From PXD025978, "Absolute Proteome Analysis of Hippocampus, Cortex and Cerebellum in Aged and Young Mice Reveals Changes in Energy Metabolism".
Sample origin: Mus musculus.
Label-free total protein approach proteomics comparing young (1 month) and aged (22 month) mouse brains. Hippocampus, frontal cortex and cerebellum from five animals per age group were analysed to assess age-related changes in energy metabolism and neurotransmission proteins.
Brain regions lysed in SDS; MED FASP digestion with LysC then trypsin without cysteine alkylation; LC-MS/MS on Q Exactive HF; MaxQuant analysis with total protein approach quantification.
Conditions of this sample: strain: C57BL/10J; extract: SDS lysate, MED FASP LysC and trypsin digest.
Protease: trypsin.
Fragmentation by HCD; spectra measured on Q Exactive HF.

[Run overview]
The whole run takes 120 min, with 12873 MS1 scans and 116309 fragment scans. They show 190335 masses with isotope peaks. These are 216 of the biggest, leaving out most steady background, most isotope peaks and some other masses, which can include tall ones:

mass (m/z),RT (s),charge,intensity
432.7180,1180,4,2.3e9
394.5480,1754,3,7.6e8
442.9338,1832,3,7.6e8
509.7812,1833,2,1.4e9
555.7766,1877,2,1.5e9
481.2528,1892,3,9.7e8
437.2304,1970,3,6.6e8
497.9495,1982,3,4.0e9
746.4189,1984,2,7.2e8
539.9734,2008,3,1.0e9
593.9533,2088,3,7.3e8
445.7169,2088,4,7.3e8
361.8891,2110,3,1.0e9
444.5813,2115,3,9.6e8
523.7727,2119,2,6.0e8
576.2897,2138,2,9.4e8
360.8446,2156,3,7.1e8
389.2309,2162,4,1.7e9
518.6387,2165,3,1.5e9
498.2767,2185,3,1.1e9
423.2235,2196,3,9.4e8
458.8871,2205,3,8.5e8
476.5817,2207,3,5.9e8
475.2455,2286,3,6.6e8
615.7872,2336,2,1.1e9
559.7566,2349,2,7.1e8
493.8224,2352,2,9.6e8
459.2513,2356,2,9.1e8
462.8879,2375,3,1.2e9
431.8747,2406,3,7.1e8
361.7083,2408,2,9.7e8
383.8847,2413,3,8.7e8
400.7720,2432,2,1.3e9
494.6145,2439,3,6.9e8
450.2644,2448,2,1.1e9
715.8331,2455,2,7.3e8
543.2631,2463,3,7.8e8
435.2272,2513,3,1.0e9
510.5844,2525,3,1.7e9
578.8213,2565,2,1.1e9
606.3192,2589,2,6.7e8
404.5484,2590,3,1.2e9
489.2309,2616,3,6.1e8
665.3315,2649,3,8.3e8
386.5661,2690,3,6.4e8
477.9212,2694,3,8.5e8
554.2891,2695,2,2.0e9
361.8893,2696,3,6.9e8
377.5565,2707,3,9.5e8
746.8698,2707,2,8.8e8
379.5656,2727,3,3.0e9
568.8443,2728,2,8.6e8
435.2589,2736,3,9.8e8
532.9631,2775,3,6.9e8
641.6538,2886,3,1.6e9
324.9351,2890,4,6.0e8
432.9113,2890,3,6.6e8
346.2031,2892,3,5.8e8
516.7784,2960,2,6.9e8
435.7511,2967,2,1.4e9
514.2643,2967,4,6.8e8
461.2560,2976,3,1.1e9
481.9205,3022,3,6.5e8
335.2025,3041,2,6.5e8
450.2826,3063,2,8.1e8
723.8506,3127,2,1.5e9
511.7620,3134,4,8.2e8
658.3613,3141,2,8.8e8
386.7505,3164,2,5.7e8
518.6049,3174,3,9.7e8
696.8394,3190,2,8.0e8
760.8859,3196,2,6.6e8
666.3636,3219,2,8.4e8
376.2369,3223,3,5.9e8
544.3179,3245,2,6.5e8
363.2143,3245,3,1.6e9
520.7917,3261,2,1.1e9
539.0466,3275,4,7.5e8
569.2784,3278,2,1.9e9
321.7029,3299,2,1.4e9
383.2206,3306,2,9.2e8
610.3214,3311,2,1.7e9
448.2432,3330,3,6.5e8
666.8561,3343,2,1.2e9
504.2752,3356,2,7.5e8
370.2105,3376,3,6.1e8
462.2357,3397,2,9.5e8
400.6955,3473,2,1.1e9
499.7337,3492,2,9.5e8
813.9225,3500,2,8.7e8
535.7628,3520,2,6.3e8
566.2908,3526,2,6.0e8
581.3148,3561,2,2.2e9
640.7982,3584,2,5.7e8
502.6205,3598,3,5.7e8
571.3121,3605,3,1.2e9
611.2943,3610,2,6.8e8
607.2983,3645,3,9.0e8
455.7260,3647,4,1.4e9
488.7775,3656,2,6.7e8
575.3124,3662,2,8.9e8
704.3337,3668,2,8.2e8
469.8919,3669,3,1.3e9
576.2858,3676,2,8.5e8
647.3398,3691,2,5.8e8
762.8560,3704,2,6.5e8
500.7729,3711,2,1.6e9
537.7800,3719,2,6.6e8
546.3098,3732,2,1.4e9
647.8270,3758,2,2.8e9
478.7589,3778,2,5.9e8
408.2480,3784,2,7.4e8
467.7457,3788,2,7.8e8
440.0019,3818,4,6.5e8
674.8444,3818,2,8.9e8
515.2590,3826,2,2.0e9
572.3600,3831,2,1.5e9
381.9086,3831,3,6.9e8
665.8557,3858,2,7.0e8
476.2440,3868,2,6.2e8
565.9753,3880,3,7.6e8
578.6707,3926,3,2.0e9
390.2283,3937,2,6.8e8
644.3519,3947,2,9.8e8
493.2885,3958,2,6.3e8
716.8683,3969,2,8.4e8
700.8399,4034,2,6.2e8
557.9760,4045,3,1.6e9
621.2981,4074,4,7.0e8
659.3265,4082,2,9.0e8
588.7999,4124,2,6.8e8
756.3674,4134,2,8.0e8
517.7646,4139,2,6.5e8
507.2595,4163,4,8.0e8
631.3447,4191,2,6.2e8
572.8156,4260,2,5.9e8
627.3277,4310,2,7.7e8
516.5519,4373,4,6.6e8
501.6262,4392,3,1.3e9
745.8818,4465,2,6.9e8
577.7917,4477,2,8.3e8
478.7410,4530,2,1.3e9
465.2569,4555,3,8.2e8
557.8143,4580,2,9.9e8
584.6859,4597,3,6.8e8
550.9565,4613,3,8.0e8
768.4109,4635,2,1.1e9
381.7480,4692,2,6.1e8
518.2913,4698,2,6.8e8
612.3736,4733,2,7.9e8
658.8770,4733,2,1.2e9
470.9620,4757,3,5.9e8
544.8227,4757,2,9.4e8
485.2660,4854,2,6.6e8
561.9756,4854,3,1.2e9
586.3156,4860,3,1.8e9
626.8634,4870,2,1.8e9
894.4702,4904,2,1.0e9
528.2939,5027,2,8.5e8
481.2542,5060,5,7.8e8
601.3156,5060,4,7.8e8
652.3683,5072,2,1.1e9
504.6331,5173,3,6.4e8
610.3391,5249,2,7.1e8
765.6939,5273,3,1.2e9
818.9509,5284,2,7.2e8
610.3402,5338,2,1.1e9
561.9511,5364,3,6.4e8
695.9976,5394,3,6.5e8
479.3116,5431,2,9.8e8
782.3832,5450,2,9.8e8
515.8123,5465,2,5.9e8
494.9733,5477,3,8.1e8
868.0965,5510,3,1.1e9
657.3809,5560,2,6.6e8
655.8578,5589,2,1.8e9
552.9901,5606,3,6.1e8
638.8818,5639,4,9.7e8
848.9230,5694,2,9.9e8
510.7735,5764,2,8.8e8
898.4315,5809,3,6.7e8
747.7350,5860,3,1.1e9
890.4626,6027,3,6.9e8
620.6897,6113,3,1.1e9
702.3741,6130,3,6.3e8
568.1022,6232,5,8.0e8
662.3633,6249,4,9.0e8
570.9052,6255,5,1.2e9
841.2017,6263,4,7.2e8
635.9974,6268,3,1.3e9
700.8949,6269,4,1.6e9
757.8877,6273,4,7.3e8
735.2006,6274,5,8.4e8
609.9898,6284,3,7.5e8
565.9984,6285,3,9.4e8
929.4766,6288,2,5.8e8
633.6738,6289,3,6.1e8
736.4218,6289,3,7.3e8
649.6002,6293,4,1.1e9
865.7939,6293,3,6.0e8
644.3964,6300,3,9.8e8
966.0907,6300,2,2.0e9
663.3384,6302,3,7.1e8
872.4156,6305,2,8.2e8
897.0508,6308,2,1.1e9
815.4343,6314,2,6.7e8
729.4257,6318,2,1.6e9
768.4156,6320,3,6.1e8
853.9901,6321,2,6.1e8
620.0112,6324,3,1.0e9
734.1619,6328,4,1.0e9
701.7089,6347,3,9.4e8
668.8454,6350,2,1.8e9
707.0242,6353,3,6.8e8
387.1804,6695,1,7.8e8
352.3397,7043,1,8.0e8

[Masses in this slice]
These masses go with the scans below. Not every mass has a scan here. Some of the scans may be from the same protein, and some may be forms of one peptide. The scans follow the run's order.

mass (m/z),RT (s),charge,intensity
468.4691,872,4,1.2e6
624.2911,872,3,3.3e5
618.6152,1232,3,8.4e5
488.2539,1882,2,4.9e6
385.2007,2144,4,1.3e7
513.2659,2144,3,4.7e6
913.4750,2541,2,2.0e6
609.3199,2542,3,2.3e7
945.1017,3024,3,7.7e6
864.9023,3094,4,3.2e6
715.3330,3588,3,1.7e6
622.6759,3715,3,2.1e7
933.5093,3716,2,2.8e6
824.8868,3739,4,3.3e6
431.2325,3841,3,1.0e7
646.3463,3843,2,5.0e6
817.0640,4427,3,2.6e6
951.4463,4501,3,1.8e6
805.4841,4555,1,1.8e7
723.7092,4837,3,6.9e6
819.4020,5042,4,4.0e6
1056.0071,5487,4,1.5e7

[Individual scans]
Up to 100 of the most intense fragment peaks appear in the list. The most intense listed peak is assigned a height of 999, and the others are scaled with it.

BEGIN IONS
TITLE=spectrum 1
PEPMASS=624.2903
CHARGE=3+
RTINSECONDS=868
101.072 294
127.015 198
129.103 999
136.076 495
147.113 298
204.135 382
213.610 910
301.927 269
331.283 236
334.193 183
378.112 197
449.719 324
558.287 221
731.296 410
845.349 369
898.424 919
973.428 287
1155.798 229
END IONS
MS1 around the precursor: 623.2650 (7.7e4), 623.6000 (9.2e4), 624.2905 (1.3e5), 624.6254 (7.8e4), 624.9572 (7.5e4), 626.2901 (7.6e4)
Likeliest peptide: QRSDEDNKPDAGPDAAGK (strong, 90%)
Source protein: A-kinase anchor protein 12 (Akap12, Q9WTQ5)
Peak assignments: y1 +K at 147.113 | y2 +G at 204.135 | y6 at 558.287 | y10 at 898.424 | y10++ at 449.719 | b6 at 731.296 | b7 +N at 845.349 | b8 +K at 973.428 | y1-H2O at 129.103 | a1 at 101.072

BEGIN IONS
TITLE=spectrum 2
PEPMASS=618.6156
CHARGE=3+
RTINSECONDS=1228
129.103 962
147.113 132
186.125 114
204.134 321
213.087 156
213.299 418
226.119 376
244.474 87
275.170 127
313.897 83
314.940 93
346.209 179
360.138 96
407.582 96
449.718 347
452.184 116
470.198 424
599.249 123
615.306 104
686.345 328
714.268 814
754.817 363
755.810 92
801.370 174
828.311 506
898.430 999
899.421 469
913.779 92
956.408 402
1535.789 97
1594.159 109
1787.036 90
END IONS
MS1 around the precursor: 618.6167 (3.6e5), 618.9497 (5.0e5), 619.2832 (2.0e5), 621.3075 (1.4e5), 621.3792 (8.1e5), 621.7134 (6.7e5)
Compared with scan 1, the neutral mass is about 17.02 Da lighter. Shared peaks include that scan's y1, y2, y10 and y10++. Shifted by that mass: scan 1's b6 to 714.268, b7 to 828.311, b8 to 956.408.
Likeliest peptide: (-17.03)-QRSDEDNKPDAGPDAAGK (very strong, 99%)
Source protein: A-kinase anchor protein 12 (Akap12, Q9WTQ5)
Peak assignments: y1 +K at 147.113 | y2 +G at 204.134 | y3 +A at 275.170 | y4 +A at 346.209 | y7 +GPD at 615.306 | y8 +A at 686.345 | y9 +D at 801.370 | y10 +P at 898.430 | y10++ at 449.718 | b4 at 470.198 | b5 +E at 599.249 | b6 +D at 714.268 | b7 +N at 828.311 | b8 +K at 956.408 | b14++ at 754.817 | y1-H2O at 129.103 | y2-H2O at 186.125 | b4-H2O at 452.184 | internal PD at 213.087 | internal AGP at 226.119

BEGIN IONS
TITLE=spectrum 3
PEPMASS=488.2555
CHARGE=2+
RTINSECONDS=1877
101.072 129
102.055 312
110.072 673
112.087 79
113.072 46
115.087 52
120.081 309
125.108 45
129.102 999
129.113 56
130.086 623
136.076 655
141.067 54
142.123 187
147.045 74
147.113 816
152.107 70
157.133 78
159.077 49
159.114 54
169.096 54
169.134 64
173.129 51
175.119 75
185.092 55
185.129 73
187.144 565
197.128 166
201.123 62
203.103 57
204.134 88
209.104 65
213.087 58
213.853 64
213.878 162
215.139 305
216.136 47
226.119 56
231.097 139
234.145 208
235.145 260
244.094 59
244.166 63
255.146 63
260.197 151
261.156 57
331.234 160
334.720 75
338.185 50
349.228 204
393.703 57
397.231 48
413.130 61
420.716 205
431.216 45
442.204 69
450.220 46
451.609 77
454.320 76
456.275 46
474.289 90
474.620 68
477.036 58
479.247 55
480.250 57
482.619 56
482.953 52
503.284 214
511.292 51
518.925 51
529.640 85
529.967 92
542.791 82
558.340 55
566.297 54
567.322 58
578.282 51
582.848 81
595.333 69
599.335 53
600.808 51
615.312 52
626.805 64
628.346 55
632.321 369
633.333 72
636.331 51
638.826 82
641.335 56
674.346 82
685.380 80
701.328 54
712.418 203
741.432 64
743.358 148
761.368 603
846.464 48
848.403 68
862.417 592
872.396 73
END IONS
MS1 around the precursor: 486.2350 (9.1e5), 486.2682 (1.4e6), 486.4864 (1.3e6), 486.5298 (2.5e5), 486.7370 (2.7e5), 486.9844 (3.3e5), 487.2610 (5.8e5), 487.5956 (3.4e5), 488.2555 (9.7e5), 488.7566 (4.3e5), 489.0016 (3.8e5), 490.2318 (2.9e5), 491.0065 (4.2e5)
Likeliest peptide: LTEEGDALK (very strong, 99%)
Source protein: A-kinase anchor protein 12 (Akap12, Q9WTQ5)
Peak assignments: y1 +K at 147.113 | y2 +L at 260.197 | y3 +A at 331.234 | y5 +GD at 503.284 | y6 +E at 632.321 | y7 +E at 761.368 | y8 +T at 862.417 | b2 +LT at 215.139 | y1-H2O at 129.102 | y1-NH3 at 130.086 | y7-H2O at 743.358 | b2-H2O at 197.128 | a2 at 187.144 | precursor-H2O++ at 479.247 | internal GDA at 244.094 | Imm-E at 102.055

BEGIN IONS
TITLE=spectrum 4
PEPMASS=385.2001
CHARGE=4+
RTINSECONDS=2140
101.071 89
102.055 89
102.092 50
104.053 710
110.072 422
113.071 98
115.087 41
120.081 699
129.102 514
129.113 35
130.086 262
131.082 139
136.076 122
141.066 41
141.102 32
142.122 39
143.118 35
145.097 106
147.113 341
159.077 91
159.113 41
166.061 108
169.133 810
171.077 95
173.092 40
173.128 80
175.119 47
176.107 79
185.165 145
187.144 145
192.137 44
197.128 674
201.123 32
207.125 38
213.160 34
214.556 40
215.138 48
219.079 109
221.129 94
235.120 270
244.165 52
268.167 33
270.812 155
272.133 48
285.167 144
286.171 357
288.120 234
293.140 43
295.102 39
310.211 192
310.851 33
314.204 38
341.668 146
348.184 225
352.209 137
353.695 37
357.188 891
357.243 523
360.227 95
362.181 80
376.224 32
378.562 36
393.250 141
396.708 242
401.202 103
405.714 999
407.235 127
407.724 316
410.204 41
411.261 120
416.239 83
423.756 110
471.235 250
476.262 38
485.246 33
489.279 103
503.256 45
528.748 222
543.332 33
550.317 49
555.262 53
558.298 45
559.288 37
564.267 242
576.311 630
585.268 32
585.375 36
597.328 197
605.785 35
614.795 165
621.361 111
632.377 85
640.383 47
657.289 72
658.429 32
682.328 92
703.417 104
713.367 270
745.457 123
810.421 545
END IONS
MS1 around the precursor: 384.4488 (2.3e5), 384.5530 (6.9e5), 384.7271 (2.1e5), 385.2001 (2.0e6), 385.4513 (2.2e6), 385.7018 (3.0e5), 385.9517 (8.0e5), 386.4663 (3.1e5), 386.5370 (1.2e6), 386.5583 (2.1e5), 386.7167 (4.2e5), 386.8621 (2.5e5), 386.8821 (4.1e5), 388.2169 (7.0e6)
Likeliest peptide: PVLTADMPHSERGK (very strong, 99%)
Source protein: A-kinase anchor protein 12 (Akap12, Q9WTQ5)
Peak assignments: y1 +K at 147.113 | y4 +ERG at 489.279 | y5 +S at 576.311 | y6 +H at 713.367 | y6++ at 357.188 | y7 +P at 810.421 | y7++ at 405.714 | y7+++ at 270.812 | y8++ +M at 471.235 | y9++ +D at 528.748 | y10++ +A at 564.267 | y11++ +T at 614.795 | b2 +PV at 197.128 | b3 +L at 310.211 | b4 +T at 411.261 | b6 +AD at 597.328 | y1-H2O at 129.102 | y1-NH3 at 130.086 | y5-H2O at 558.298 | y5-NH3 at 559.288 | y6-H2O++ at 348.184 | y7-H2O++ at 396.708 | y10-H2O++ at 555.262 | y11-H2O++ at 605.785 | b4-H2O at 393.250 | a2 at 169.133 | internal TA-CO at 145.097 | internal TA at 173.092 | internal VL-CO at 185.165 | internal LT-CO at 187.144 | internal PH-CO at 207.125 | internal VL at 213.160 | internal LT at 215.138 | internal PH at 235.120 | internal TAD at 288.120 | internal LTAD at 401.202 | Imm-E at 102.055 | Imm-M at 104.053 | Imm-H at 110.072 | Imm-R at 129.113

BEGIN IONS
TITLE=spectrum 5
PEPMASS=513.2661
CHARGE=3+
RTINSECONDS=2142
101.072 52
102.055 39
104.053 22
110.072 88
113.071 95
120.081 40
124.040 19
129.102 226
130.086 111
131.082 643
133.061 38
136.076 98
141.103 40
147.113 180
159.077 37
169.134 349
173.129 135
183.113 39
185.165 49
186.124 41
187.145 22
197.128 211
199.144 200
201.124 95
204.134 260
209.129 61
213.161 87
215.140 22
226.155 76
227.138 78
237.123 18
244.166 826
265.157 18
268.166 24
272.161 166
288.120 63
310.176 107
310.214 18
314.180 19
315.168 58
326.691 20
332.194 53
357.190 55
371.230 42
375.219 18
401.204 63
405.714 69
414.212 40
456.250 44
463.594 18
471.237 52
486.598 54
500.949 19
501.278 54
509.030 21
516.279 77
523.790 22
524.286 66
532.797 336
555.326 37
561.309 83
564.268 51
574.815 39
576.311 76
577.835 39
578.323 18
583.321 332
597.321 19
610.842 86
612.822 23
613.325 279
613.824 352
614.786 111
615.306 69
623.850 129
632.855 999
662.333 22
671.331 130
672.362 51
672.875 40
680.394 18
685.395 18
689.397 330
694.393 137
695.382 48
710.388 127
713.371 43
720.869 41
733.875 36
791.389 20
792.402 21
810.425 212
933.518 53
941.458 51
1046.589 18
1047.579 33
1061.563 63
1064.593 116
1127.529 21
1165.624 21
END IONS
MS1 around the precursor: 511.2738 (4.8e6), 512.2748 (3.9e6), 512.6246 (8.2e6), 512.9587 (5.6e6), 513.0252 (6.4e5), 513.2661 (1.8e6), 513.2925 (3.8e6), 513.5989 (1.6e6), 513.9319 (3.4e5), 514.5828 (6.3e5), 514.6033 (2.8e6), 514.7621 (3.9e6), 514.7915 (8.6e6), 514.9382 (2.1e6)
The same neutral mass as scan 4, at another charge and at about the same time. Shared peaks include that scan's y5, y6, y6++, y7, y7++, y8++, y10++ and y11++.
Likeliest peptide: PVLTADMPHSERGK (very strong, 99%)
Source protein: A-kinase anchor protein 12 (Akap12, Q9WTQ5)
Peak assignments: y1 +K at 147.113 | y2 +G at 204.134 | y5 +SER at 576.311 | y6 +H at 713.371 | y6++ at 357.190 | y7 +P at 810.425 | y7++ at 405.714 | y8 +M at 941.458 | y8++ at 471.237 | y10 +AD at 1127.529 | y10++ at 564.268 | y11++ +T at 614.786 | y12++ +L at 671.331 | y13++ +V at 720.869 | b2 +PV at 197.128 | b3 +L at 310.214 | b6 +TAD at 597.321 | y1-H2O at 129.102 | y1-NH3 at 130.086 | y2-H2O at 186.124 | y7-H2O at 792.402 | y12-H2O++ at 662.333 | a2 at 169.134 | internal TAD at 288.120 | internal LTAD at 401.204 | Imm-E at 102.055 | Imm-M at 104.053 | Imm-H at 110.072

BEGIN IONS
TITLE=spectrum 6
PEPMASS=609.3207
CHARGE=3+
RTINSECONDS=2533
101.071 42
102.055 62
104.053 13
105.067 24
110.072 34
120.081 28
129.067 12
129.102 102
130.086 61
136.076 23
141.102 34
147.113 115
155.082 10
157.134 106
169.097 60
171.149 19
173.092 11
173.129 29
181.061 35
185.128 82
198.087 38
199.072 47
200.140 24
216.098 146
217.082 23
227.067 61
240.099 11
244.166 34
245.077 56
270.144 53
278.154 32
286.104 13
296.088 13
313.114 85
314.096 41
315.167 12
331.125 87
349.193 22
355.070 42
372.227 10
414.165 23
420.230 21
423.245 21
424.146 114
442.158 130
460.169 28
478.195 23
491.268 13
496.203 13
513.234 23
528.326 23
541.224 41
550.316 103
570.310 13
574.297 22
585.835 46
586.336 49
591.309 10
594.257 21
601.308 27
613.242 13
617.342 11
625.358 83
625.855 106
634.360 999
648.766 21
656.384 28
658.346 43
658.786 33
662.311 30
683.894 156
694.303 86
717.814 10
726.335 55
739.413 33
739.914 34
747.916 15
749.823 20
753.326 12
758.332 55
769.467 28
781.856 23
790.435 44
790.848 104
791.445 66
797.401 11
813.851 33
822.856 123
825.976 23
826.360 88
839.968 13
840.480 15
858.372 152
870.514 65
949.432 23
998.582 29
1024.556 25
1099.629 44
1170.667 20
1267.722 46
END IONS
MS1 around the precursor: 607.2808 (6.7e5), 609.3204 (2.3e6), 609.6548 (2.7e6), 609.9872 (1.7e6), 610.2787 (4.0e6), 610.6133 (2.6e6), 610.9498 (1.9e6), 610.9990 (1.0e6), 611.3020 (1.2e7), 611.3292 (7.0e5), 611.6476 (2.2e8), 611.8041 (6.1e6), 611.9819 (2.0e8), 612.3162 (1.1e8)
Likeliest peptide: EDSQVPATQTLQRAGPK (very strong, 99%)
Source protein: A-kinase anchor protein 12 (Akap12, Q9WTQ5)
Peak assignments: y1 +K at 147.113 | y2 +P at 244.166 | y4 +AG at 372.227 | y5 +R at 528.326 | y6 +Q at 656.384 | y7 +L at 769.467 | y8 +T at 870.514 | y9 +Q at 998.582 | y10 +T at 1099.629 | y10++ at 550.316 | y11 +A at 1170.667 | y11++ at 585.835 | y12 +P at 1267.722 | y12++ at 634.360 | y13++ +V at 683.894 | y14++ +Q at 747.916 | y15++ +S at 791.445 | b2 +ED at 245.077 | b4 +SQ at 460.169 | y1-H2O at 129.102 | y1-NH3 at 130.086 | y12-H2O++ at 625.358 | y12-NH3++ at 625.855 | y14-NH3++ at 739.413 | b2-H2O at 227.067 | b3-H2O at 314.096 | b4-H2O at 442.158 | b5-H2O at 541.224 | a1 at 102.055 | a2 at 217.082 | internal AG at 129.067 | internal PA-CO at 141.102 | internal GP at 155.082 | internal PA at 169.097 | internal AT at 173.092 | internal SQ-H2O at 198.087 | internal SQ at 216.098 | internal PAT at 270.144 | internal DSQ-H2O at 313.114 | internal SQV at 315.167 | internal DSQ at 331.125 | Imm-Q at 101.071 | y11++ isotope at 586.336 | y14-NH3++ isotope at 739.914

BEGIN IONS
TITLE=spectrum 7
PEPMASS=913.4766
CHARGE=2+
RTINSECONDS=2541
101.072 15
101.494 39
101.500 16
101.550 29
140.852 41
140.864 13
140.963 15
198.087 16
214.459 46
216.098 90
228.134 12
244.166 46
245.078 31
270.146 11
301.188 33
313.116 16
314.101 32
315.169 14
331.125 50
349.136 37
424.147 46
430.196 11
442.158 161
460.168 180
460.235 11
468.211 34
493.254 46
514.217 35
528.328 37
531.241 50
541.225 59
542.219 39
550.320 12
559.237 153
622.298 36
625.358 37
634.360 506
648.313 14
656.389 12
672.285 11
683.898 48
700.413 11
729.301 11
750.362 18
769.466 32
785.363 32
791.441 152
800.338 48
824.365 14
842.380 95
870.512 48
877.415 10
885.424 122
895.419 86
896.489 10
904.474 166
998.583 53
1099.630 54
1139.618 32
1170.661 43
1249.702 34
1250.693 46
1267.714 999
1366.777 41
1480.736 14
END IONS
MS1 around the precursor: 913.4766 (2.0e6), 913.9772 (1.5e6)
Same neutral mass as scan 6, at another charge and at about the same time. Shared peaks include that scan's y9, y10, y10++, y11, y12, y12++, y13++ and y15++.
Likeliest peptide: EDSQVPATQTLQRAGPK (very strong, 99%)
Source protein: A-kinase anchor protein 12 (Akap12, Q9WTQ5)
Peak assignments: y2 +PK at 244.166 | y3 +G at 301.188 | y5 +RA at 528.328 | y6 +Q at 656.389 | y7 +L at 769.466 | y8 +T at 870.512 | y9 +Q at 998.583 | y10 +T at 1099.630 | y10++ at 550.320 | y11 +A at 1170.661 | y12 +P at 1267.714 | y12++ at 634.360 | y13 +V at 1366.777 | y13++ at 683.898 | y15++ +SQ at 791.441 | b2 +ED at 245.078 | b4 +SQ at 460.168 | b5 +V at 559.237 | y12-H2O at 1249.702 | y12-NH3 at 1250.693 | y12-H2O++ at 625.358 | b3-H2O at 314.101 | b4-H2O at 442.158 | b5-H2O at 541.225 | a5 at 531.241 | precursor-H2O++ at 904.474 | internal SQ-H2O at 198.087 | internal SQ at 216.098 | internal QV at 228.134 | internal PAT at 270.146 | internal DSQ-H2O at 313.116 | internal SQV at 315.169 | internal DSQ at 331.125 | internal DSQV at 430.196 | Imm-Q at 101.072

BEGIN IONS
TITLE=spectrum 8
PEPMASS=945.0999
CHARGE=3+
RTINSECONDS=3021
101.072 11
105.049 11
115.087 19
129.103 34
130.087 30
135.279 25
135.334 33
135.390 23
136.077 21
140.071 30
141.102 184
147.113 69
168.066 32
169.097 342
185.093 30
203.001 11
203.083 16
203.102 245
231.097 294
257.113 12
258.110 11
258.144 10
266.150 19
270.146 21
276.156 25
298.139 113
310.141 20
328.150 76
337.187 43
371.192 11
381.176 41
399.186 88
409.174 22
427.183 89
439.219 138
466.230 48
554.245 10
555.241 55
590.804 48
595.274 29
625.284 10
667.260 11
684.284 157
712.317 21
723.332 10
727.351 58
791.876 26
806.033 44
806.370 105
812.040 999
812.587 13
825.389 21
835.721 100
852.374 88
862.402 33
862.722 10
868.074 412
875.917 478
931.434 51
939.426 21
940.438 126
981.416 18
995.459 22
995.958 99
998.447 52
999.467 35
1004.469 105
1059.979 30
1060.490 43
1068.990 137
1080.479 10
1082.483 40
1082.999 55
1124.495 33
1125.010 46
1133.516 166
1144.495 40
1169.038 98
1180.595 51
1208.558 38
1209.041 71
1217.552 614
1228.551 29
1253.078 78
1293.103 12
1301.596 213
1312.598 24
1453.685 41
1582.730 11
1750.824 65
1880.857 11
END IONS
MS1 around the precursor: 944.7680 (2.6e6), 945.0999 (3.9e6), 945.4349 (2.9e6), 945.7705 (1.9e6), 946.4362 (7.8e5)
Likeliest peptide: TEPAPAEEQEPAEGTDQARLSADYEK as its M+1 isotope (very strong, 99%)
Source protein: A-kinase anchor protein 12 (Akap12, Q9WTQ5)
Peak assignments: y1 +K at 147.113 | y2 +E at 276.156 | y3 +Y at 439.219 | y4 +D at 554.245 | y5 +A at 625.284 | y6 +S at 712.317 | y7 +L at 825.389 | y10 +QAR at 1180.595 | y10++ at 590.804 | y13 +GTD at 1453.685 | y13++ at 727.351 | y14 +E at 1582.730 | y14++ at 791.876 | y16 +PA at 1750.824 | y16++ at 875.917 | y17++ +E at 940.438 | y18++ +Q at 1004.469 | y19++ +E at 1068.990 | y20++ +E at 1133.516 | y21++ +A at 1169.038 | y22++ +P at 1217.552 | y23++ +A at 1253.078 | y23+++ at 835.721 | y24++ +P at 1301.596 | y24+++ at 868.074 | b2 +TE at 231.097 | b3 +P at 328.150 | b4 +A at 399.186 | y1-H2O at 129.103 | y1-NH3 at 130.087 | y2-H2O at 258.144 | y17-H2O++ at 931.434 | y18-NH3++ at 995.958 | y19-H2O++ at 1059.979 | y20-H2O++ at 1124.495 | y20-NH3++ at 1125.010 | y22-H2O++ at 1208.558 | y22-NH3++ at 1209.041 | y24-NH3++ at 1293.103 | b3-H2O at 310.141 | b4-H2O at 381.176 | a2 at 203.102 | a4 at 371.192 | internal PA-CO at 141.102 | internal PA at 169.097 | internal EQ at 258.110 | internal PAP at 266.150 | internal EPA at 298.139 | internal PAPA at 337.187 | internal PAEE at 427.183 | internal PAPAE at 466.230 | internal PAEEQ at 555.241 | internal PAPAEE at 595.274 | internal PAEEQE at 684.284 | Imm-Q at 101.072 | Imm-Y at 136.077 | y19-H2O++ isotope at 1060.490

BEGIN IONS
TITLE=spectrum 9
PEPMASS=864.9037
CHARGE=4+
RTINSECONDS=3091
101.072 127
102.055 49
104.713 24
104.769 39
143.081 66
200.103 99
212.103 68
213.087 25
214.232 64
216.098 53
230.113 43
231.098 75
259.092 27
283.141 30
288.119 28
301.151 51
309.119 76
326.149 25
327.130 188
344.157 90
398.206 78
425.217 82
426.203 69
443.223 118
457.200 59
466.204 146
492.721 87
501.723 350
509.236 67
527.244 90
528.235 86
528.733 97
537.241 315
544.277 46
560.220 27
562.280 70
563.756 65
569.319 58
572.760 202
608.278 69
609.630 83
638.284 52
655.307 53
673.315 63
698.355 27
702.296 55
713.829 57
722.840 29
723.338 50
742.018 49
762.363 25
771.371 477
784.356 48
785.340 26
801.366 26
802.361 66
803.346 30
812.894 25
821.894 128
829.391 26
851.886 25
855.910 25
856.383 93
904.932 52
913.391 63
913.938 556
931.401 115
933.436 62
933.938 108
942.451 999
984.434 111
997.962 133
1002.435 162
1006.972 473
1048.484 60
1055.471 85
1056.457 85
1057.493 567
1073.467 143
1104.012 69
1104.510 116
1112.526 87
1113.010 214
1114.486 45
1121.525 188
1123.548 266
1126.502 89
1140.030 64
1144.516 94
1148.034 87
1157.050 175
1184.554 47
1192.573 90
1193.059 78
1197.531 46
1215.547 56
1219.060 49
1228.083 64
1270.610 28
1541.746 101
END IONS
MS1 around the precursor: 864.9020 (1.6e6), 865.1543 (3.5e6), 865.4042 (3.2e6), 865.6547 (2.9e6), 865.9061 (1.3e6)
Likeliest peptide: QSQVTEEEAAAAQTEGPSTPSSFPAQEEHREK (very strong, 99%)
Source protein: A-kinase anchor protein 12 (Akap12, Q9WTQ5)
Peak assignments: y4 at 569.319 | y5 +E at 698.355 | y9 at 1123.548 | y9++ at 562.280 | y10 +F at 1270.610 | y12++ +SS at 722.840 | y13 +P at 1541.746 | y13++ at 771.371 | y14++ +T at 821.894 | y16++ +PS at 913.938 | y16+++ at 609.630 | y17++ +G at 942.451 | y18++ +E at 1006.972 | y19++ +T at 1057.493 | y20++ +Q at 1121.525 | y21++ +A at 1157.050 | y22++ +A at 1192.573 | y23++ +A at 1228.083 | b2 +QS at 216.098 | b3 +Q at 344.157 | b4 +V at 443.223 | b5 +T at 544.277 | b6 +E at 673.315 | b7 +E at 802.361 | b8 +E at 931.401 | b9 +A at 1002.435 | b10 +A at 1073.467 | b11 +A at 1144.516 | b12 +A at 1215.547 | y12-H2O++ at 713.829 | y13-H2O++ at 762.363 | y14-H2O++ at 812.894 | y16-H2O++ at 904.932 | y17-H2O++ at 933.436 | y17-NH3++ at 933.938 | y18-H2O++ at 997.962 | y19-H2O++ at 1048.484 | y20-H2O++ at 1112.526 | y20-NH3++ at 1113.010 | y21-H2O++ at 1148.034 | y23-H2O++ at 1219.060 | b3-H2O at 326.149 | b3-NH3 at 327.130 | b4-H2O at 425.217 | b4-NH3 at 426.203 | b5-NH3 at 527.244 | b6-H2O at 655.307 | b7-H2O at 784.356 | b7-NH3 at 785.340 | b8-H2O at 913.391 | b9-H2O at 984.434 | b10-H2O at 1055.471 | b10-NH3 at 1056.457 | b11-H2O at 1126.502 | b12-H2O at 1197.531 | a1 at 101.072 | internal AA at 143.081 | internal AQ at 200.103 | internal QT-H2O at 212.103 | internal TE-H2O at 213.087 | internal QT at 230.113 | internal TE at 231.098 | internal EE at 259.092 | internal AQT-H2O at 283.141 | internal TEG at 288.119 | internal AQT at 301.151 | Imm-E at 102.055 | y12++ isotope at 723.338

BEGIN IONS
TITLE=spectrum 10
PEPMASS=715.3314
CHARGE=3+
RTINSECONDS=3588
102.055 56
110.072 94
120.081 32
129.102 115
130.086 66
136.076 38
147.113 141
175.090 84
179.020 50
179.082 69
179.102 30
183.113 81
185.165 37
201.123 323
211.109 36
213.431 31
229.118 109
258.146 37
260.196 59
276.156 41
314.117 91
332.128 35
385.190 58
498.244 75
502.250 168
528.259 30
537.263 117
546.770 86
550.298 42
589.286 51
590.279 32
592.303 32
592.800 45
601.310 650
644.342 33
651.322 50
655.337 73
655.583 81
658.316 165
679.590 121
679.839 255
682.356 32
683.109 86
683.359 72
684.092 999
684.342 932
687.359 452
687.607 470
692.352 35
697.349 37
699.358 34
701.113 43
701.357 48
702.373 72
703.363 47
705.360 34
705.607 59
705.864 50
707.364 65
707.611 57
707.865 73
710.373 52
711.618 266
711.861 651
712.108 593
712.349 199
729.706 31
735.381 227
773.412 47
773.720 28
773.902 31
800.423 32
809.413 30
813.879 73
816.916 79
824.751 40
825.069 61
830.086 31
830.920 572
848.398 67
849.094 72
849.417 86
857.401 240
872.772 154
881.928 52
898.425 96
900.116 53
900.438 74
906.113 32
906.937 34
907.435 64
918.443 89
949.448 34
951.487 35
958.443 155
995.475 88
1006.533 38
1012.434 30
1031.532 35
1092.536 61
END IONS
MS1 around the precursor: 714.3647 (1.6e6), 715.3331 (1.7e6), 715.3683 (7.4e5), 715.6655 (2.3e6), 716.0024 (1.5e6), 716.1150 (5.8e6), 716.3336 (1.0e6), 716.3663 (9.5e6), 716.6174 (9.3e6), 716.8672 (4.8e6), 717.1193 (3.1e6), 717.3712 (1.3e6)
Likeliest peptide: EVCVSGGDHTQLTDLSPEEK (very strong, 99%)
Source protein: A-kinase anchor protein 12 (Akap12, Q9WTQ5)
Peak assignments: y1 +K at 147.113 | y2 +E at 276.156 | y4 +PE at 502.250 | y5 +S at 589.286 | y6 +L at 702.373 | y8 +TD at 918.443 | y9 +L at 1031.532 | y12++ +HTQ at 699.358 | y15++ +GGD at 813.879 | y16++ +S at 857.401 | y17++ +V at 906.937 | y18++ +C at 958.443 | b2 +EV at 229.118 | b3 +C at 332.128 | y1-H2O at 129.102 | y1-NH3 at 130.086 | y2-H2O at 258.146 | y8-H2O at 900.438 | y16-H2O++ at 848.398 | y17-NH3++ at 898.425 | y18-H2O++ at 949.448 | b2-H2O at 211.109 | b3-H2O at 314.117 | a1 at 102.055 | a2 at 201.123 | Imm-H at 110.072 | y17++ isotope at 907.435

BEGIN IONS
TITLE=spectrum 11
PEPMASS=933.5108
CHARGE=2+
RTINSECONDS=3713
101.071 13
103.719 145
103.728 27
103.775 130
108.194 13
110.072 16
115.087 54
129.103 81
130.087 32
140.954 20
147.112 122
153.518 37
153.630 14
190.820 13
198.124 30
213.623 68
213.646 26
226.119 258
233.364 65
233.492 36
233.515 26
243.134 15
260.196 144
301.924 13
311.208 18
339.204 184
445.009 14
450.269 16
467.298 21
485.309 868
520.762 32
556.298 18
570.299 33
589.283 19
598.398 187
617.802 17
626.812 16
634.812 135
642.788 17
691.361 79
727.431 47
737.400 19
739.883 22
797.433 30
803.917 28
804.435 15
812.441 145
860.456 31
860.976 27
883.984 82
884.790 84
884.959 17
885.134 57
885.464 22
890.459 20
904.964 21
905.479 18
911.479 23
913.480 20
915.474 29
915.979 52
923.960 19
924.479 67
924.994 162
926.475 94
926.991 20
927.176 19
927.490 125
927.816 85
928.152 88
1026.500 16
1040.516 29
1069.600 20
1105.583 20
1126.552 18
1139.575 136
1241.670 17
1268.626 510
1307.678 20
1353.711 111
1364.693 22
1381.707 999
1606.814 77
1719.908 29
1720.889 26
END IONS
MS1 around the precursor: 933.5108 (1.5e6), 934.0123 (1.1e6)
Likeliest peptide: LEAQRAQENVELPQLK (very strong, 99%)
Source protein: A-kinase anchor protein 12 (Akap12, Q9WTQ5)
Peak assignments: y1 +K at 147.112 | y2 +L at 260.196 | y4 +PQ at 485.309 | y5 +L at 598.398 | y6 +E at 727.431 | y9 +ENV at 1069.600 | y14++ at 812.441 | b2 +LE at 243.134 | b7 at 797.433 | b8 +E at 926.475 | b9 +N at 1040.516 | b9++ at 520.762 | b10 +V at 1139.575 | b10++ at 570.299 | b11 +E at 1268.626 | b11++ at 634.812 | b12 +L at 1381.707 | b12++ at 691.361 | b13++ +P at 739.883 | b14 +Q at 1606.814 | b14++ at 803.917 | b15 +L at 1719.908 | b15++ at 860.456 | y1-H2O at 129.103 | y1-NH3 at 130.087 | y4-H2O at 467.298 | b12-NH3 at 1364.693 | a12 at 1353.711 | precursor-NH3++ at 924.994 | internal PQ-CO at 198.124 | internal PQ at 226.119 | internal LPQ at 339.204 | Imm-Q at 101.071

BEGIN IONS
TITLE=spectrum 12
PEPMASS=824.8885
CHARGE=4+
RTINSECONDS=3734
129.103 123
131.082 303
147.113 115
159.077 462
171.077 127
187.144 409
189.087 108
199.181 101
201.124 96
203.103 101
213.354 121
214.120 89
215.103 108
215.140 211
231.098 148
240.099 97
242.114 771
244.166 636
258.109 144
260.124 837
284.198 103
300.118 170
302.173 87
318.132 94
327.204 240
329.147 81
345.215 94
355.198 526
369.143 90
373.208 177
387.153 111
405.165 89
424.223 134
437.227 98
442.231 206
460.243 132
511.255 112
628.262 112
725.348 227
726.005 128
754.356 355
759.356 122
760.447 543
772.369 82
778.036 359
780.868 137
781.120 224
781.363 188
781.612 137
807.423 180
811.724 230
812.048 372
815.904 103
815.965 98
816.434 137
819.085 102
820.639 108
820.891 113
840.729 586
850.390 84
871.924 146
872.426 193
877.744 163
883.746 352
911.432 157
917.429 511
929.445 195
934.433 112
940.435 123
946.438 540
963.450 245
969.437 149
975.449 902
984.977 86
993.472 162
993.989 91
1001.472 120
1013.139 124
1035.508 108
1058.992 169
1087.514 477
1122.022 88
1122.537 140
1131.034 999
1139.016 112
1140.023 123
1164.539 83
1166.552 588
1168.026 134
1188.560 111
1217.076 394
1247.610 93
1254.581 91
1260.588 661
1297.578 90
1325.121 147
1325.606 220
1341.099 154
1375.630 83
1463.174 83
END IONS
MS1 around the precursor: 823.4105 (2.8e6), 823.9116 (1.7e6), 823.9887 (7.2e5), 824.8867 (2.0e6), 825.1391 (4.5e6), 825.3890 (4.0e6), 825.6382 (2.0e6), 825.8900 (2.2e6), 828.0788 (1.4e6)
Likeliest peptide: SATLSSTESTASGMQDEVRAVGEEQRSEEPK (very strong, 99%)
Source protein: A-kinase anchor protein 12 (Akap12, Q9WTQ5)
Peak assignments: y1 +K at 147.113 | y2 +P at 244.166 | y7++ at 437.227 | y10 +GEE at 1188.560 | y14++ at 807.423 | y15++ +E at 871.924 | y16++ +D at 929.445 | y17++ +Q at 993.472 | y18++ +M at 1058.992 | y19++ +G at 1087.514 | y19+++ at 725.348 | y20++ +S at 1131.034 | y20+++ at 754.356 | y21++ +A at 1166.552 | y21+++ at 778.036 | y22++ +T at 1217.076 | y22+++ at 811.724 | y23++ +S at 1260.588 | y23+++ at 840.729 | y24++ +E at 1325.121 | y24+++ at 883.746 | y25++ +T at 1375.630 | y25+++ at 917.429 | y26+++ +S at 946.438 | y28+++ +LS at 1013.139 | b2 +SA at 159.077 | b3 +T at 260.124 | b4 +L at 373.208 | b5 +S at 460.243 | b28+++ at 975.449 | y1-H2O at 129.103 | y17-NH3++ at 984.977 | y20-H2O++ at 1122.022 | b3-H2O at 242.114 | b4-H2O at 355.198 | b5-H2O at 442.231 | b8-H2O at 759.356 | b23-H2O++ at 1139.016 | a2 at 131.082 | a4 at 345.215 | precursor-NH3++++ at 820.639 | internal ST-H2O at 171.077 | internal TL-CO at 187.144 | internal ST at 189.087 | internal LS at 201.124 | internal TE-CO at 203.103 | internal TL at 215.140 | internal TE at 231.098 | internal EQ-H2O at 240.099 | internal EQ at 258.109 | internal STE-H2O at 300.118 | internal TLS at 302.173 | internal STE at 318.132 | internal EEQ-H2O at 369.143 | internal EEQ at 387.153 | internal SSTE at 405.165 | precursor-NH3++++ isotope at 820.891 | y15++ isotope at 872.426

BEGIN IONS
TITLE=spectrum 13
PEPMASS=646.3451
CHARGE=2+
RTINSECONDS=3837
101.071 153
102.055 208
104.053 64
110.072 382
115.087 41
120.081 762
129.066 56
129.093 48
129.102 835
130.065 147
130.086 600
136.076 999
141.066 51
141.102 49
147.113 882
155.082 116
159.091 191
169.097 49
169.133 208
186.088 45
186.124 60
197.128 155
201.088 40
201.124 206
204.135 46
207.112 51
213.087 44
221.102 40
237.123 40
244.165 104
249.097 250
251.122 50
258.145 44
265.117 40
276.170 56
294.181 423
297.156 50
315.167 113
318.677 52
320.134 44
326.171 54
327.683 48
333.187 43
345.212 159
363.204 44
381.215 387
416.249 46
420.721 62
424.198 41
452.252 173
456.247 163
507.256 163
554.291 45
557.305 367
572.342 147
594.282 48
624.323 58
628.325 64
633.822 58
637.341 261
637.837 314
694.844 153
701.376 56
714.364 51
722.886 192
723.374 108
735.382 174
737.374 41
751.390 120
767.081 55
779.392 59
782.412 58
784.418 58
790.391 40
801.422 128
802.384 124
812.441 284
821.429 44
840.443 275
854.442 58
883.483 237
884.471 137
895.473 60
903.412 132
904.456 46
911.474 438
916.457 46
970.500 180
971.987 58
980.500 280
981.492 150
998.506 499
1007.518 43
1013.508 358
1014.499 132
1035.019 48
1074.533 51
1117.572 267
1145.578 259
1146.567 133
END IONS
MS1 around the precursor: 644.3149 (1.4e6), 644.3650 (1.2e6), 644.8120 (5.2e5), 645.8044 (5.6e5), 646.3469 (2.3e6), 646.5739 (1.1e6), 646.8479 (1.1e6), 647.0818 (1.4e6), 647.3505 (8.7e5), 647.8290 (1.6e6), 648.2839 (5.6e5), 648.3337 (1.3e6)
Likeliest peptide: REGITPWASFK (very strong, 99%)
Source protein: A-kinase anchor protein 12 (Akap12, Q9WTQ5)
Peak assignments: y1 +K at 147.113 | y2 +F at 294.181 | y3 +S at 381.215 | y4 +A at 452.252 | y6 +PW at 735.382 | b5 at 557.305 | b6++ +P at 327.683 | b7 +W at 840.443 | b7++ at 420.721 | b8 +A at 911.474 | b8++ at 456.247 | b9 +S at 998.506 | b10 +F at 1145.578 | y1-H2O at 129.102 | y1-NH3 at 130.086 | y2-H2O at 276.170 | y3-H2O at 363.204 | y10-H2O at 1117.572 | b6-H2O++ at 318.677 | b9-H2O at 980.500 | b9-NH3 at 981.492 | a7 at 812.441 | a8 at 883.483 | precursor-H2O++ at 637.341 | precursor-NH3++ at 637.837 | Imm-E at 102.055 | Imm-F at 120.081 | Imm-W at 159.091

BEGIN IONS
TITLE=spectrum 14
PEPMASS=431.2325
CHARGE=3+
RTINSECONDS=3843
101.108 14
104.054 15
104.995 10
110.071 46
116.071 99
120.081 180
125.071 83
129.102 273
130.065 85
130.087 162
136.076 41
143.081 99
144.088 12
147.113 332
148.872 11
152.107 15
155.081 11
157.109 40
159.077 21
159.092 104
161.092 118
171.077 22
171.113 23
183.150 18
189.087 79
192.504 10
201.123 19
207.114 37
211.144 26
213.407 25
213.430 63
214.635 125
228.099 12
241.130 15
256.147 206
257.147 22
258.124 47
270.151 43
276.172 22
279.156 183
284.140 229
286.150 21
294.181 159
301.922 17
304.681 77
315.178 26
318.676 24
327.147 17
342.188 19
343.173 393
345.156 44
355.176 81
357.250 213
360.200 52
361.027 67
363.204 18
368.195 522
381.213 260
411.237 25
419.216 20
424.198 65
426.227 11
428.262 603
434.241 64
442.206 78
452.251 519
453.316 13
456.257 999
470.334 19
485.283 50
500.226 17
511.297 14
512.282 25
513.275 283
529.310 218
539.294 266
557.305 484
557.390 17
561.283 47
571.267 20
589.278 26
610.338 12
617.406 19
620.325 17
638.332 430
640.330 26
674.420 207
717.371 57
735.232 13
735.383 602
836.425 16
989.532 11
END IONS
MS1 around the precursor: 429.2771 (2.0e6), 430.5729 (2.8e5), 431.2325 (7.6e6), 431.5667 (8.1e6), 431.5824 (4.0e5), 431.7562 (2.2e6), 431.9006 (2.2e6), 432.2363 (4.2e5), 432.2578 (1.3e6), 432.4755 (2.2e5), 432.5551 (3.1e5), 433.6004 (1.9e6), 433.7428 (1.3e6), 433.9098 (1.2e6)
Same neutral mass as scan 13, at another charge and at about the same time. The peaks in common include scan 13's b5, y1, y2, y3, y4 and y6.
Likeliest peptide: REGITPWASFK (very strong, 99%)
Source protein: A-kinase anchor protein 12 (Akap12, Q9WTQ5)
Peak assignments: y1 +K at 147.113 | y2 +F at 294.181 | y3 +S at 381.213 | y4 +A at 452.251 | y5 +W at 638.332 | y6 +P at 735.383 | y6++ at 368.195 | y7 +T at 836.425 | b2 +RE at 286.150 | b3 +G at 343.173 | b4 +I at 456.257 | b5 +T at 557.305 | b5++ at 279.156 | y1-H2O at 129.102 | y1-NH3 at 130.087 | y2-H2O at 276.172 | y3-H2O at 363.204 | y4-H2O at 434.241 | y5-H2O at 620.325 | y6-H2O at 717.371 | b5-H2O at 539.294 | b5-H2O++ at 270.151 | b6-H2O++ at 318.676 | a3 at 315.178 | a4 at 428.262 | a5 at 529.310 | internal AS at 159.077 | internal GI at 171.113 | internal PW-CO at 256.147 | internal WA at 258.124 | internal PW at 284.140 | internal WAS-H2O at 327.147 | internal WAS at 345.156 | internal PWA at 355.176 | internal PWAS at 442.206 | internal PWASF at 589.278 | Imm-K at 101.108 | Imm-F at 120.081 | Imm-W at 159.092

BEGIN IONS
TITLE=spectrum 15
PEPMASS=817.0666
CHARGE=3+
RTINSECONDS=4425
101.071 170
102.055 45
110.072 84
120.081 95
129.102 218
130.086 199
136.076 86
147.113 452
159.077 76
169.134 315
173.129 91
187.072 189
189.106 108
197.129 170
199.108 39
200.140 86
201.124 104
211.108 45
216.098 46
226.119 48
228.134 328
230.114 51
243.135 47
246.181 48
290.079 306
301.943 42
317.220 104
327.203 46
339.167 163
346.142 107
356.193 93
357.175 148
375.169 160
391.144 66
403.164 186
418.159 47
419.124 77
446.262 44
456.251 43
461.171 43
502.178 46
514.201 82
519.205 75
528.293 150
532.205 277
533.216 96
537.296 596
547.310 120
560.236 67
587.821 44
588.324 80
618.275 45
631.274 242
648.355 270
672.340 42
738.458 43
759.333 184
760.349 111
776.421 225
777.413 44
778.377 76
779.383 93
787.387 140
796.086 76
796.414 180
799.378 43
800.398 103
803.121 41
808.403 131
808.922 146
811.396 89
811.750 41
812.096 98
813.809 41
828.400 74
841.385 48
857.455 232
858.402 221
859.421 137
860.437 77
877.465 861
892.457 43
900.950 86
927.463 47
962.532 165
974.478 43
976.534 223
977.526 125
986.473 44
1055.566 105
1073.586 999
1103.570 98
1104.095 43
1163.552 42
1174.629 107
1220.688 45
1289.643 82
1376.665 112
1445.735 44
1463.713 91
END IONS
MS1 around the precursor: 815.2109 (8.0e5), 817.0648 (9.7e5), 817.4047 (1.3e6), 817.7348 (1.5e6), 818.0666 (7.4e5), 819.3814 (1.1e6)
Likeliest peptide: ADCIEVQVQSSDTPVTQTTEAVK (very strong, 99%)
Source protein: A-kinase anchor protein 12 (Akap12, Q9WTQ5)
Peak assignments: y1 +K at 147.113 | y2 +V at 246.181 | y3 +A at 317.220 | y4 +E at 446.262 | y5 +T at 547.310 | y6 +T at 648.355 | y7 +Q at 776.421 | y8 +T at 877.465 | y9 +V at 976.534 | y10 +P at 1073.586 | y10++ at 537.296 | y11 +T at 1174.629 | y11++ at 587.821 | y12 +D at 1289.643 | y14 +SS at 1463.713 | b2 +AD at 187.072 | b3 +C at 290.079 | b4 +I at 403.164 | b5 +E at 532.205 | b6 +V at 631.274 | b7 +Q at 759.333 | b8 +V at 858.402 | b9 +Q at 986.473 | y1-H2O at 129.102 | y1-NH3 at 130.086 | y8-NH3 at 860.437 | y10-H2O at 1055.566 | y10-H2O++ at 528.293 | y14-H2O at 1445.735 | y15-H2O++ at 787.387 | y17-H2O++ at 900.950 | b5-H2O at 514.201 | b8-NH3 at 841.385 | a2 at 159.077 | a4 at 375.169 | precursor-NH3+++ at 811.396 | internal PV-CO at 169.134 | internal VT-CO at 173.129 | internal PV at 197.129 | internal TP at 199.108 | internal VQ-CO at 200.140 | internal VT at 201.124 | internal QS at 216.098 | internal VQ at 228.134 | internal TQ at 230.114 | internal IE at 243.135 | internal VQV at 327.203 | internal EVQ-H2O at 339.167 | internal CIE at 346.142 | internal QVQ at 356.193 | internal EVQ at 357.175 | internal SSDT at 391.144 | internal QSSD at 418.159 | internal DCIE at 461.171 | Imm-Q at 101.071 | Imm-E at 102.055

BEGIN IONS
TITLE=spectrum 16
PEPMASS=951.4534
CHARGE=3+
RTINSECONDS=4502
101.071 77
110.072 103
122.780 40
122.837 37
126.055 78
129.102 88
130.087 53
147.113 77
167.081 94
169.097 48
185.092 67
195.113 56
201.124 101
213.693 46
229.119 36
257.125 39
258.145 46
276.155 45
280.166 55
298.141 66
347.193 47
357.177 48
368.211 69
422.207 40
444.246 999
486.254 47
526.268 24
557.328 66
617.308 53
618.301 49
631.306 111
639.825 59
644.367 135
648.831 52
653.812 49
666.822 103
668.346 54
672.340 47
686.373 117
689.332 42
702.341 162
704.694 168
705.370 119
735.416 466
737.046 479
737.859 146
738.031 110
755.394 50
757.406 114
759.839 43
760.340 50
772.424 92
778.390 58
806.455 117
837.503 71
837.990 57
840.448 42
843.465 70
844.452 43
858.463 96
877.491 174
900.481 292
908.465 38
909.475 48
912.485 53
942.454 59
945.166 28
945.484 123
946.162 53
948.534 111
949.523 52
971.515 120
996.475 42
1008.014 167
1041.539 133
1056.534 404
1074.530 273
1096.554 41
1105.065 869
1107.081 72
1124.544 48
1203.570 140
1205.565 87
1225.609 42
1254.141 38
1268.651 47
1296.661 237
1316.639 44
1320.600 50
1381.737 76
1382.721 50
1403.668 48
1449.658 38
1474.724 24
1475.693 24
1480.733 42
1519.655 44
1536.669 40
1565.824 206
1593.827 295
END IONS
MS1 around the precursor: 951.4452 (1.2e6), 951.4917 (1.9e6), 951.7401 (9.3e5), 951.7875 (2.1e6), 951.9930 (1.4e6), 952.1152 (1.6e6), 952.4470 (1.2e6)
Likeliest peptide: KVEETVATSEMDESLECAGAQSLPAEK (strong, 90%)
Source protein: A-kinase anchor protein 12 (Akap12, Q9WTQ5)
Peak assignments: y1 +K at 147.113 | y2 +E at 276.155 | y3 +A at 347.193 | y4 +P at 444.246 | y5 +L at 557.328 | y6 +S at 644.367 | y7 +Q at 772.424 | y8 +A at 843.465 | y9 +G at 900.481 | y10 +A at 971.515 | y12 +EC at 1203.570 | y13 +L at 1316.639 | y14 +S at 1403.668 | y14++ at 702.341 | b4 at 486.254 | b6 +TV at 686.373 | b7 +A at 757.406 | b8 +T at 858.463 | b9 +S at 945.484 | b10 +E at 1074.530 | b11 +M at 1205.565 | b12 +D at 1320.600 | b13 +E at 1449.658 | b14 +S at 1536.669 | y1-H2O at 129.102 | y1-NH3 at 130.087 | y2-H2O at 258.145 | y7-NH3 at 755.394 | b8-H2O at 840.448 | b10-H2O at 1056.534 | b14-NH3 at 1519.655 | b14-H2O++ at 759.839 | b14-NH3++ at 760.340 | internal GAQ at 257.125 | internal PAE at 298.141 | Imm-Q at 101.071

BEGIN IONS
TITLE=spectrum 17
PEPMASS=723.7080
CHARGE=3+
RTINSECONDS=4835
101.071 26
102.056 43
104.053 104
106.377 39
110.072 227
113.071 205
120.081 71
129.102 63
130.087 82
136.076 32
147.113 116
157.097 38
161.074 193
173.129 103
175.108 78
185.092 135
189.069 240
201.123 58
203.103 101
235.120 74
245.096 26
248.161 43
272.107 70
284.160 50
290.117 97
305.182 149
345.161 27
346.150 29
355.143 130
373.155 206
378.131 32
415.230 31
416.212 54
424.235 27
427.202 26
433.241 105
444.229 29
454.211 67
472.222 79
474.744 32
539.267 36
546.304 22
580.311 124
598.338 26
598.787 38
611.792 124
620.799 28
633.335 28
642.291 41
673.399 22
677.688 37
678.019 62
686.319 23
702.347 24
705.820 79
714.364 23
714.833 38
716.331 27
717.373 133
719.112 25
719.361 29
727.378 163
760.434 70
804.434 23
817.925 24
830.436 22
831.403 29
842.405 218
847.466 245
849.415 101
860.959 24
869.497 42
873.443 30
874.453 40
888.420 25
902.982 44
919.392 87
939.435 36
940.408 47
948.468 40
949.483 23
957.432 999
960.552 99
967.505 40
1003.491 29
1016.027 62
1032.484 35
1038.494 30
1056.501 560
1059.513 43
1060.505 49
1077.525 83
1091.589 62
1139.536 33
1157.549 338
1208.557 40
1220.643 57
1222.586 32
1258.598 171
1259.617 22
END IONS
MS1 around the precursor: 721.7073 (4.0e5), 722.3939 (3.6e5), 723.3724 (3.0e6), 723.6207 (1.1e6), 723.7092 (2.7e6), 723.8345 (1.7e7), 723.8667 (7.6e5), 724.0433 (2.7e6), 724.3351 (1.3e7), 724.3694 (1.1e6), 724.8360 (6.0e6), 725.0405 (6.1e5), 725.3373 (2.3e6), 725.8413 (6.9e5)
Likeliest peptide: HPEGIVSEVEMLSSQERIK as its M+1 isotope (very strong, 99%)
Source protein: A-kinase anchor protein 12 (Akap12, Q9WTQ5)
Peak assignments: y1 +K at 147.113 | y5 at 673.399 | y6 +S at 760.434 | y7 +S at 847.466 | y7++ at 424.235 | y8 +L at 960.552 | y9 +M at 1091.589 | y9++ at 546.304 | y10 +E at 1220.643 | y14++ at 817.925 | y16++ +GI at 902.982 | y17++ +E at 967.505 | y18++ +P at 1016.027 | y18+++ at 677.688 | b2 +HP at 235.120 | b6 at 633.335 | b8 +SE at 849.415 | b9 +V at 948.468 | b9++ at 474.744 | b10 +E at 1077.525 | b10++ at 539.267 | b11 +M at 1208.557 | y1-H2O at 129.102 | y1-NH3 at 130.087 | y7-NH3 at 830.436 | y7-H2O++ at 415.230 | b3-H2O at 346.150 | b7-H2O at 702.347 | b8-H2O at 831.403 | b8-H2O++ at 416.212 | b10-H2O at 1059.513 | precursor-H2O+++ at 717.373 | Imm-Q at 101.071 | Imm-E at 102.056 | Imm-M at 104.053 | Imm-H at 110.072 | y18+++ isotope at 678.019

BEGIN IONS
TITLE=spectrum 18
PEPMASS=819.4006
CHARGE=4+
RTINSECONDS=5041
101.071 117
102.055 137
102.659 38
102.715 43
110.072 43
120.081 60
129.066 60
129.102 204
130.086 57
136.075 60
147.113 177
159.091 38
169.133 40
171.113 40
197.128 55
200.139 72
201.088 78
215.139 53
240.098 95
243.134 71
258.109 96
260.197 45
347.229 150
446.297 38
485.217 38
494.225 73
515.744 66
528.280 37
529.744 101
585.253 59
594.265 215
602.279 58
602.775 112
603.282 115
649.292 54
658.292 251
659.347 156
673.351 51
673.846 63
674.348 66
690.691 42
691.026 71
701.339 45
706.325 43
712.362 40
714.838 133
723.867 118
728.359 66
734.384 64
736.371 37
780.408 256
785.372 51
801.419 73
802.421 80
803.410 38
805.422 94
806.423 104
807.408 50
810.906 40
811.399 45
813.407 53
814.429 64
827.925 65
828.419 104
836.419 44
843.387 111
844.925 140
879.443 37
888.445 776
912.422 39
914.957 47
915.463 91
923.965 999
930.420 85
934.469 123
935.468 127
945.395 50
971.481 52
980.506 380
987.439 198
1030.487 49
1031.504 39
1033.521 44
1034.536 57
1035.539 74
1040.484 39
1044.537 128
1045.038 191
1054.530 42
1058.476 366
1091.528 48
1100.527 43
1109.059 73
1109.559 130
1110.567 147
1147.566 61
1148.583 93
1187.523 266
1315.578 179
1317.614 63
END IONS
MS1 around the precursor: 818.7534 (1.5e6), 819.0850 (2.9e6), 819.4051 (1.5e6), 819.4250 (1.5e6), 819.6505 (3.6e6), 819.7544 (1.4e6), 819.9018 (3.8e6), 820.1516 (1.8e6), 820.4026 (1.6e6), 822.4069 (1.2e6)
Likeliest peptide: LEERAEDSGAEQLASEIEPSREESWVSIK (very strong, 99%)
Source protein: A-kinase anchor protein 12 (Akap12, Q9WTQ5)
Peak assignments: y1 +K at 147.113 | y2 +I at 260.197 | y3 +S at 347.229 | y4 +V at 446.297 | y11++ at 659.347 | y12++ +E at 723.867 | y13++ +I at 780.408 | y14++ +E at 844.925 | y15++ +S at 888.445 | y16++ +A at 923.965 | y17++ +L at 980.506 | y18++ +Q at 1044.537 | y19++ +E at 1109.059 | y22+++ +SGA at 811.399 | b2 +LE at 243.134 | b4 +ER at 528.280 | b6 +AE at 728.359 | b7 +D at 843.387 | b8 +S at 930.420 | b9 +G at 987.439 | b9++ at 494.225 | b10 +A at 1058.476 | b10++ at 529.744 | b11 +E at 1187.523 | b11++ at 594.265 | b12 +Q at 1315.578 | b12++ at 658.292 | b13++ +L at 714.838 | y1-H2O at 129.102 | y1-NH3 at 130.086 | y14-NH3++ at 836.419 | y15-H2O++ at 879.443 | y16-H2O++ at 914.957 | y18-H2O++ at 1035.539 | b9-H2O++ at 485.217 | b11-H2O++ at 585.253 | b12-H2O++ at 649.292 | b13-NH3++ at 706.325 | a2 at 215.139 | a10 at 1030.487 | internal GA at 129.066 | internal AE at 201.088 | internal EQ-H2O at 240.098 | internal EQ at 258.109 | Imm-Q at 101.071 | Imm-E at 102.055 | Imm-W at 159.091 | y16-H2O++ isotope at 915.463 | y18++ isotope at 1045.038
Likely co-fragmented peptide: AKPVFEEPPNPTNVEASLQQMK (3+), giving b2 at 200.139 | y6 at 734.384 | b7 at 801.419 | y7 at 805.422 | y8 at 934.469 | b10 at 1109.559

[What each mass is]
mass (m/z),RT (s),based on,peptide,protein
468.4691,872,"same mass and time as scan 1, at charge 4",QRSDEDNKPDAGPDAAGK,Akap12
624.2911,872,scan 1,QRSDEDNKPDAGPDAAGK,Akap12
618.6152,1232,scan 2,(-17.03)-QRSDEDNKPDAGPDAAGK,Akap12
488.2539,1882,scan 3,LTEEGDALK,Akap12
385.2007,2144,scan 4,PVLTADMPHSERGK,Akap12
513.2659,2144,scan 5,PVLTADMPHSERGK,Akap12
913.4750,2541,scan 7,EDSQVPATQTLQRAGPK,Akap12
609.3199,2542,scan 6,EDSQVPATQTLQRAGPK,Akap12
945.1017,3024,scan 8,TEPAPAEEQEPAEGTDQARLSADYEK as its M+1 isotope,Akap12
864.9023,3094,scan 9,QSQVTEEEAAAAQTEGPSTPSSFPAQEEHREK,Akap12
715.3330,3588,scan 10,EVCVSGGDHTQLTDLSPEEK,Akap12
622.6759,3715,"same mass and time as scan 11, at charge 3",LEAQRAQENVELPQLK,Akap12
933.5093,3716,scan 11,LEAQRAQENVELPQLK,Akap12
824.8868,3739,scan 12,SATLSSTESTASGMQDEVRAVGEEQRSEEPK,Akap12
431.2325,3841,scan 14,REGITPWASFK,Akap12
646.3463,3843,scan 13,REGITPWASFK,Akap12
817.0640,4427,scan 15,ADCIEVQVQSSDTPVTQTTEAVK,Akap12
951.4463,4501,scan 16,KVEETVATSEMDESLECAGAQSLPAEK,Akap12
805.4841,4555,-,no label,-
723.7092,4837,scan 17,HPEGIVSEVEMLSSQERIK as its M+1 isotope,Akap12
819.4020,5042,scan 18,LEERAEDSGAEQLASEIEPSREESWVSIK,Akap12
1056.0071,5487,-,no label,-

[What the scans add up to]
- Scans 1, 2, 3, 4, 5, 6, 7, 8, 9, 10, 11, 12, 13, 14, 15, 16, 17 and 18: 14 peptides of A-kinase anchor protein 12 (Akap12, Q9WTQ5). These scans cover residues 330-355, 452-471, 476-494, 590-600, 626-656, 760-788, 840-855, 1031-1047, 1173-1204, 1334-1347, 1364-1413, 1467-1484 and 1653-1661 of its 1684 residues.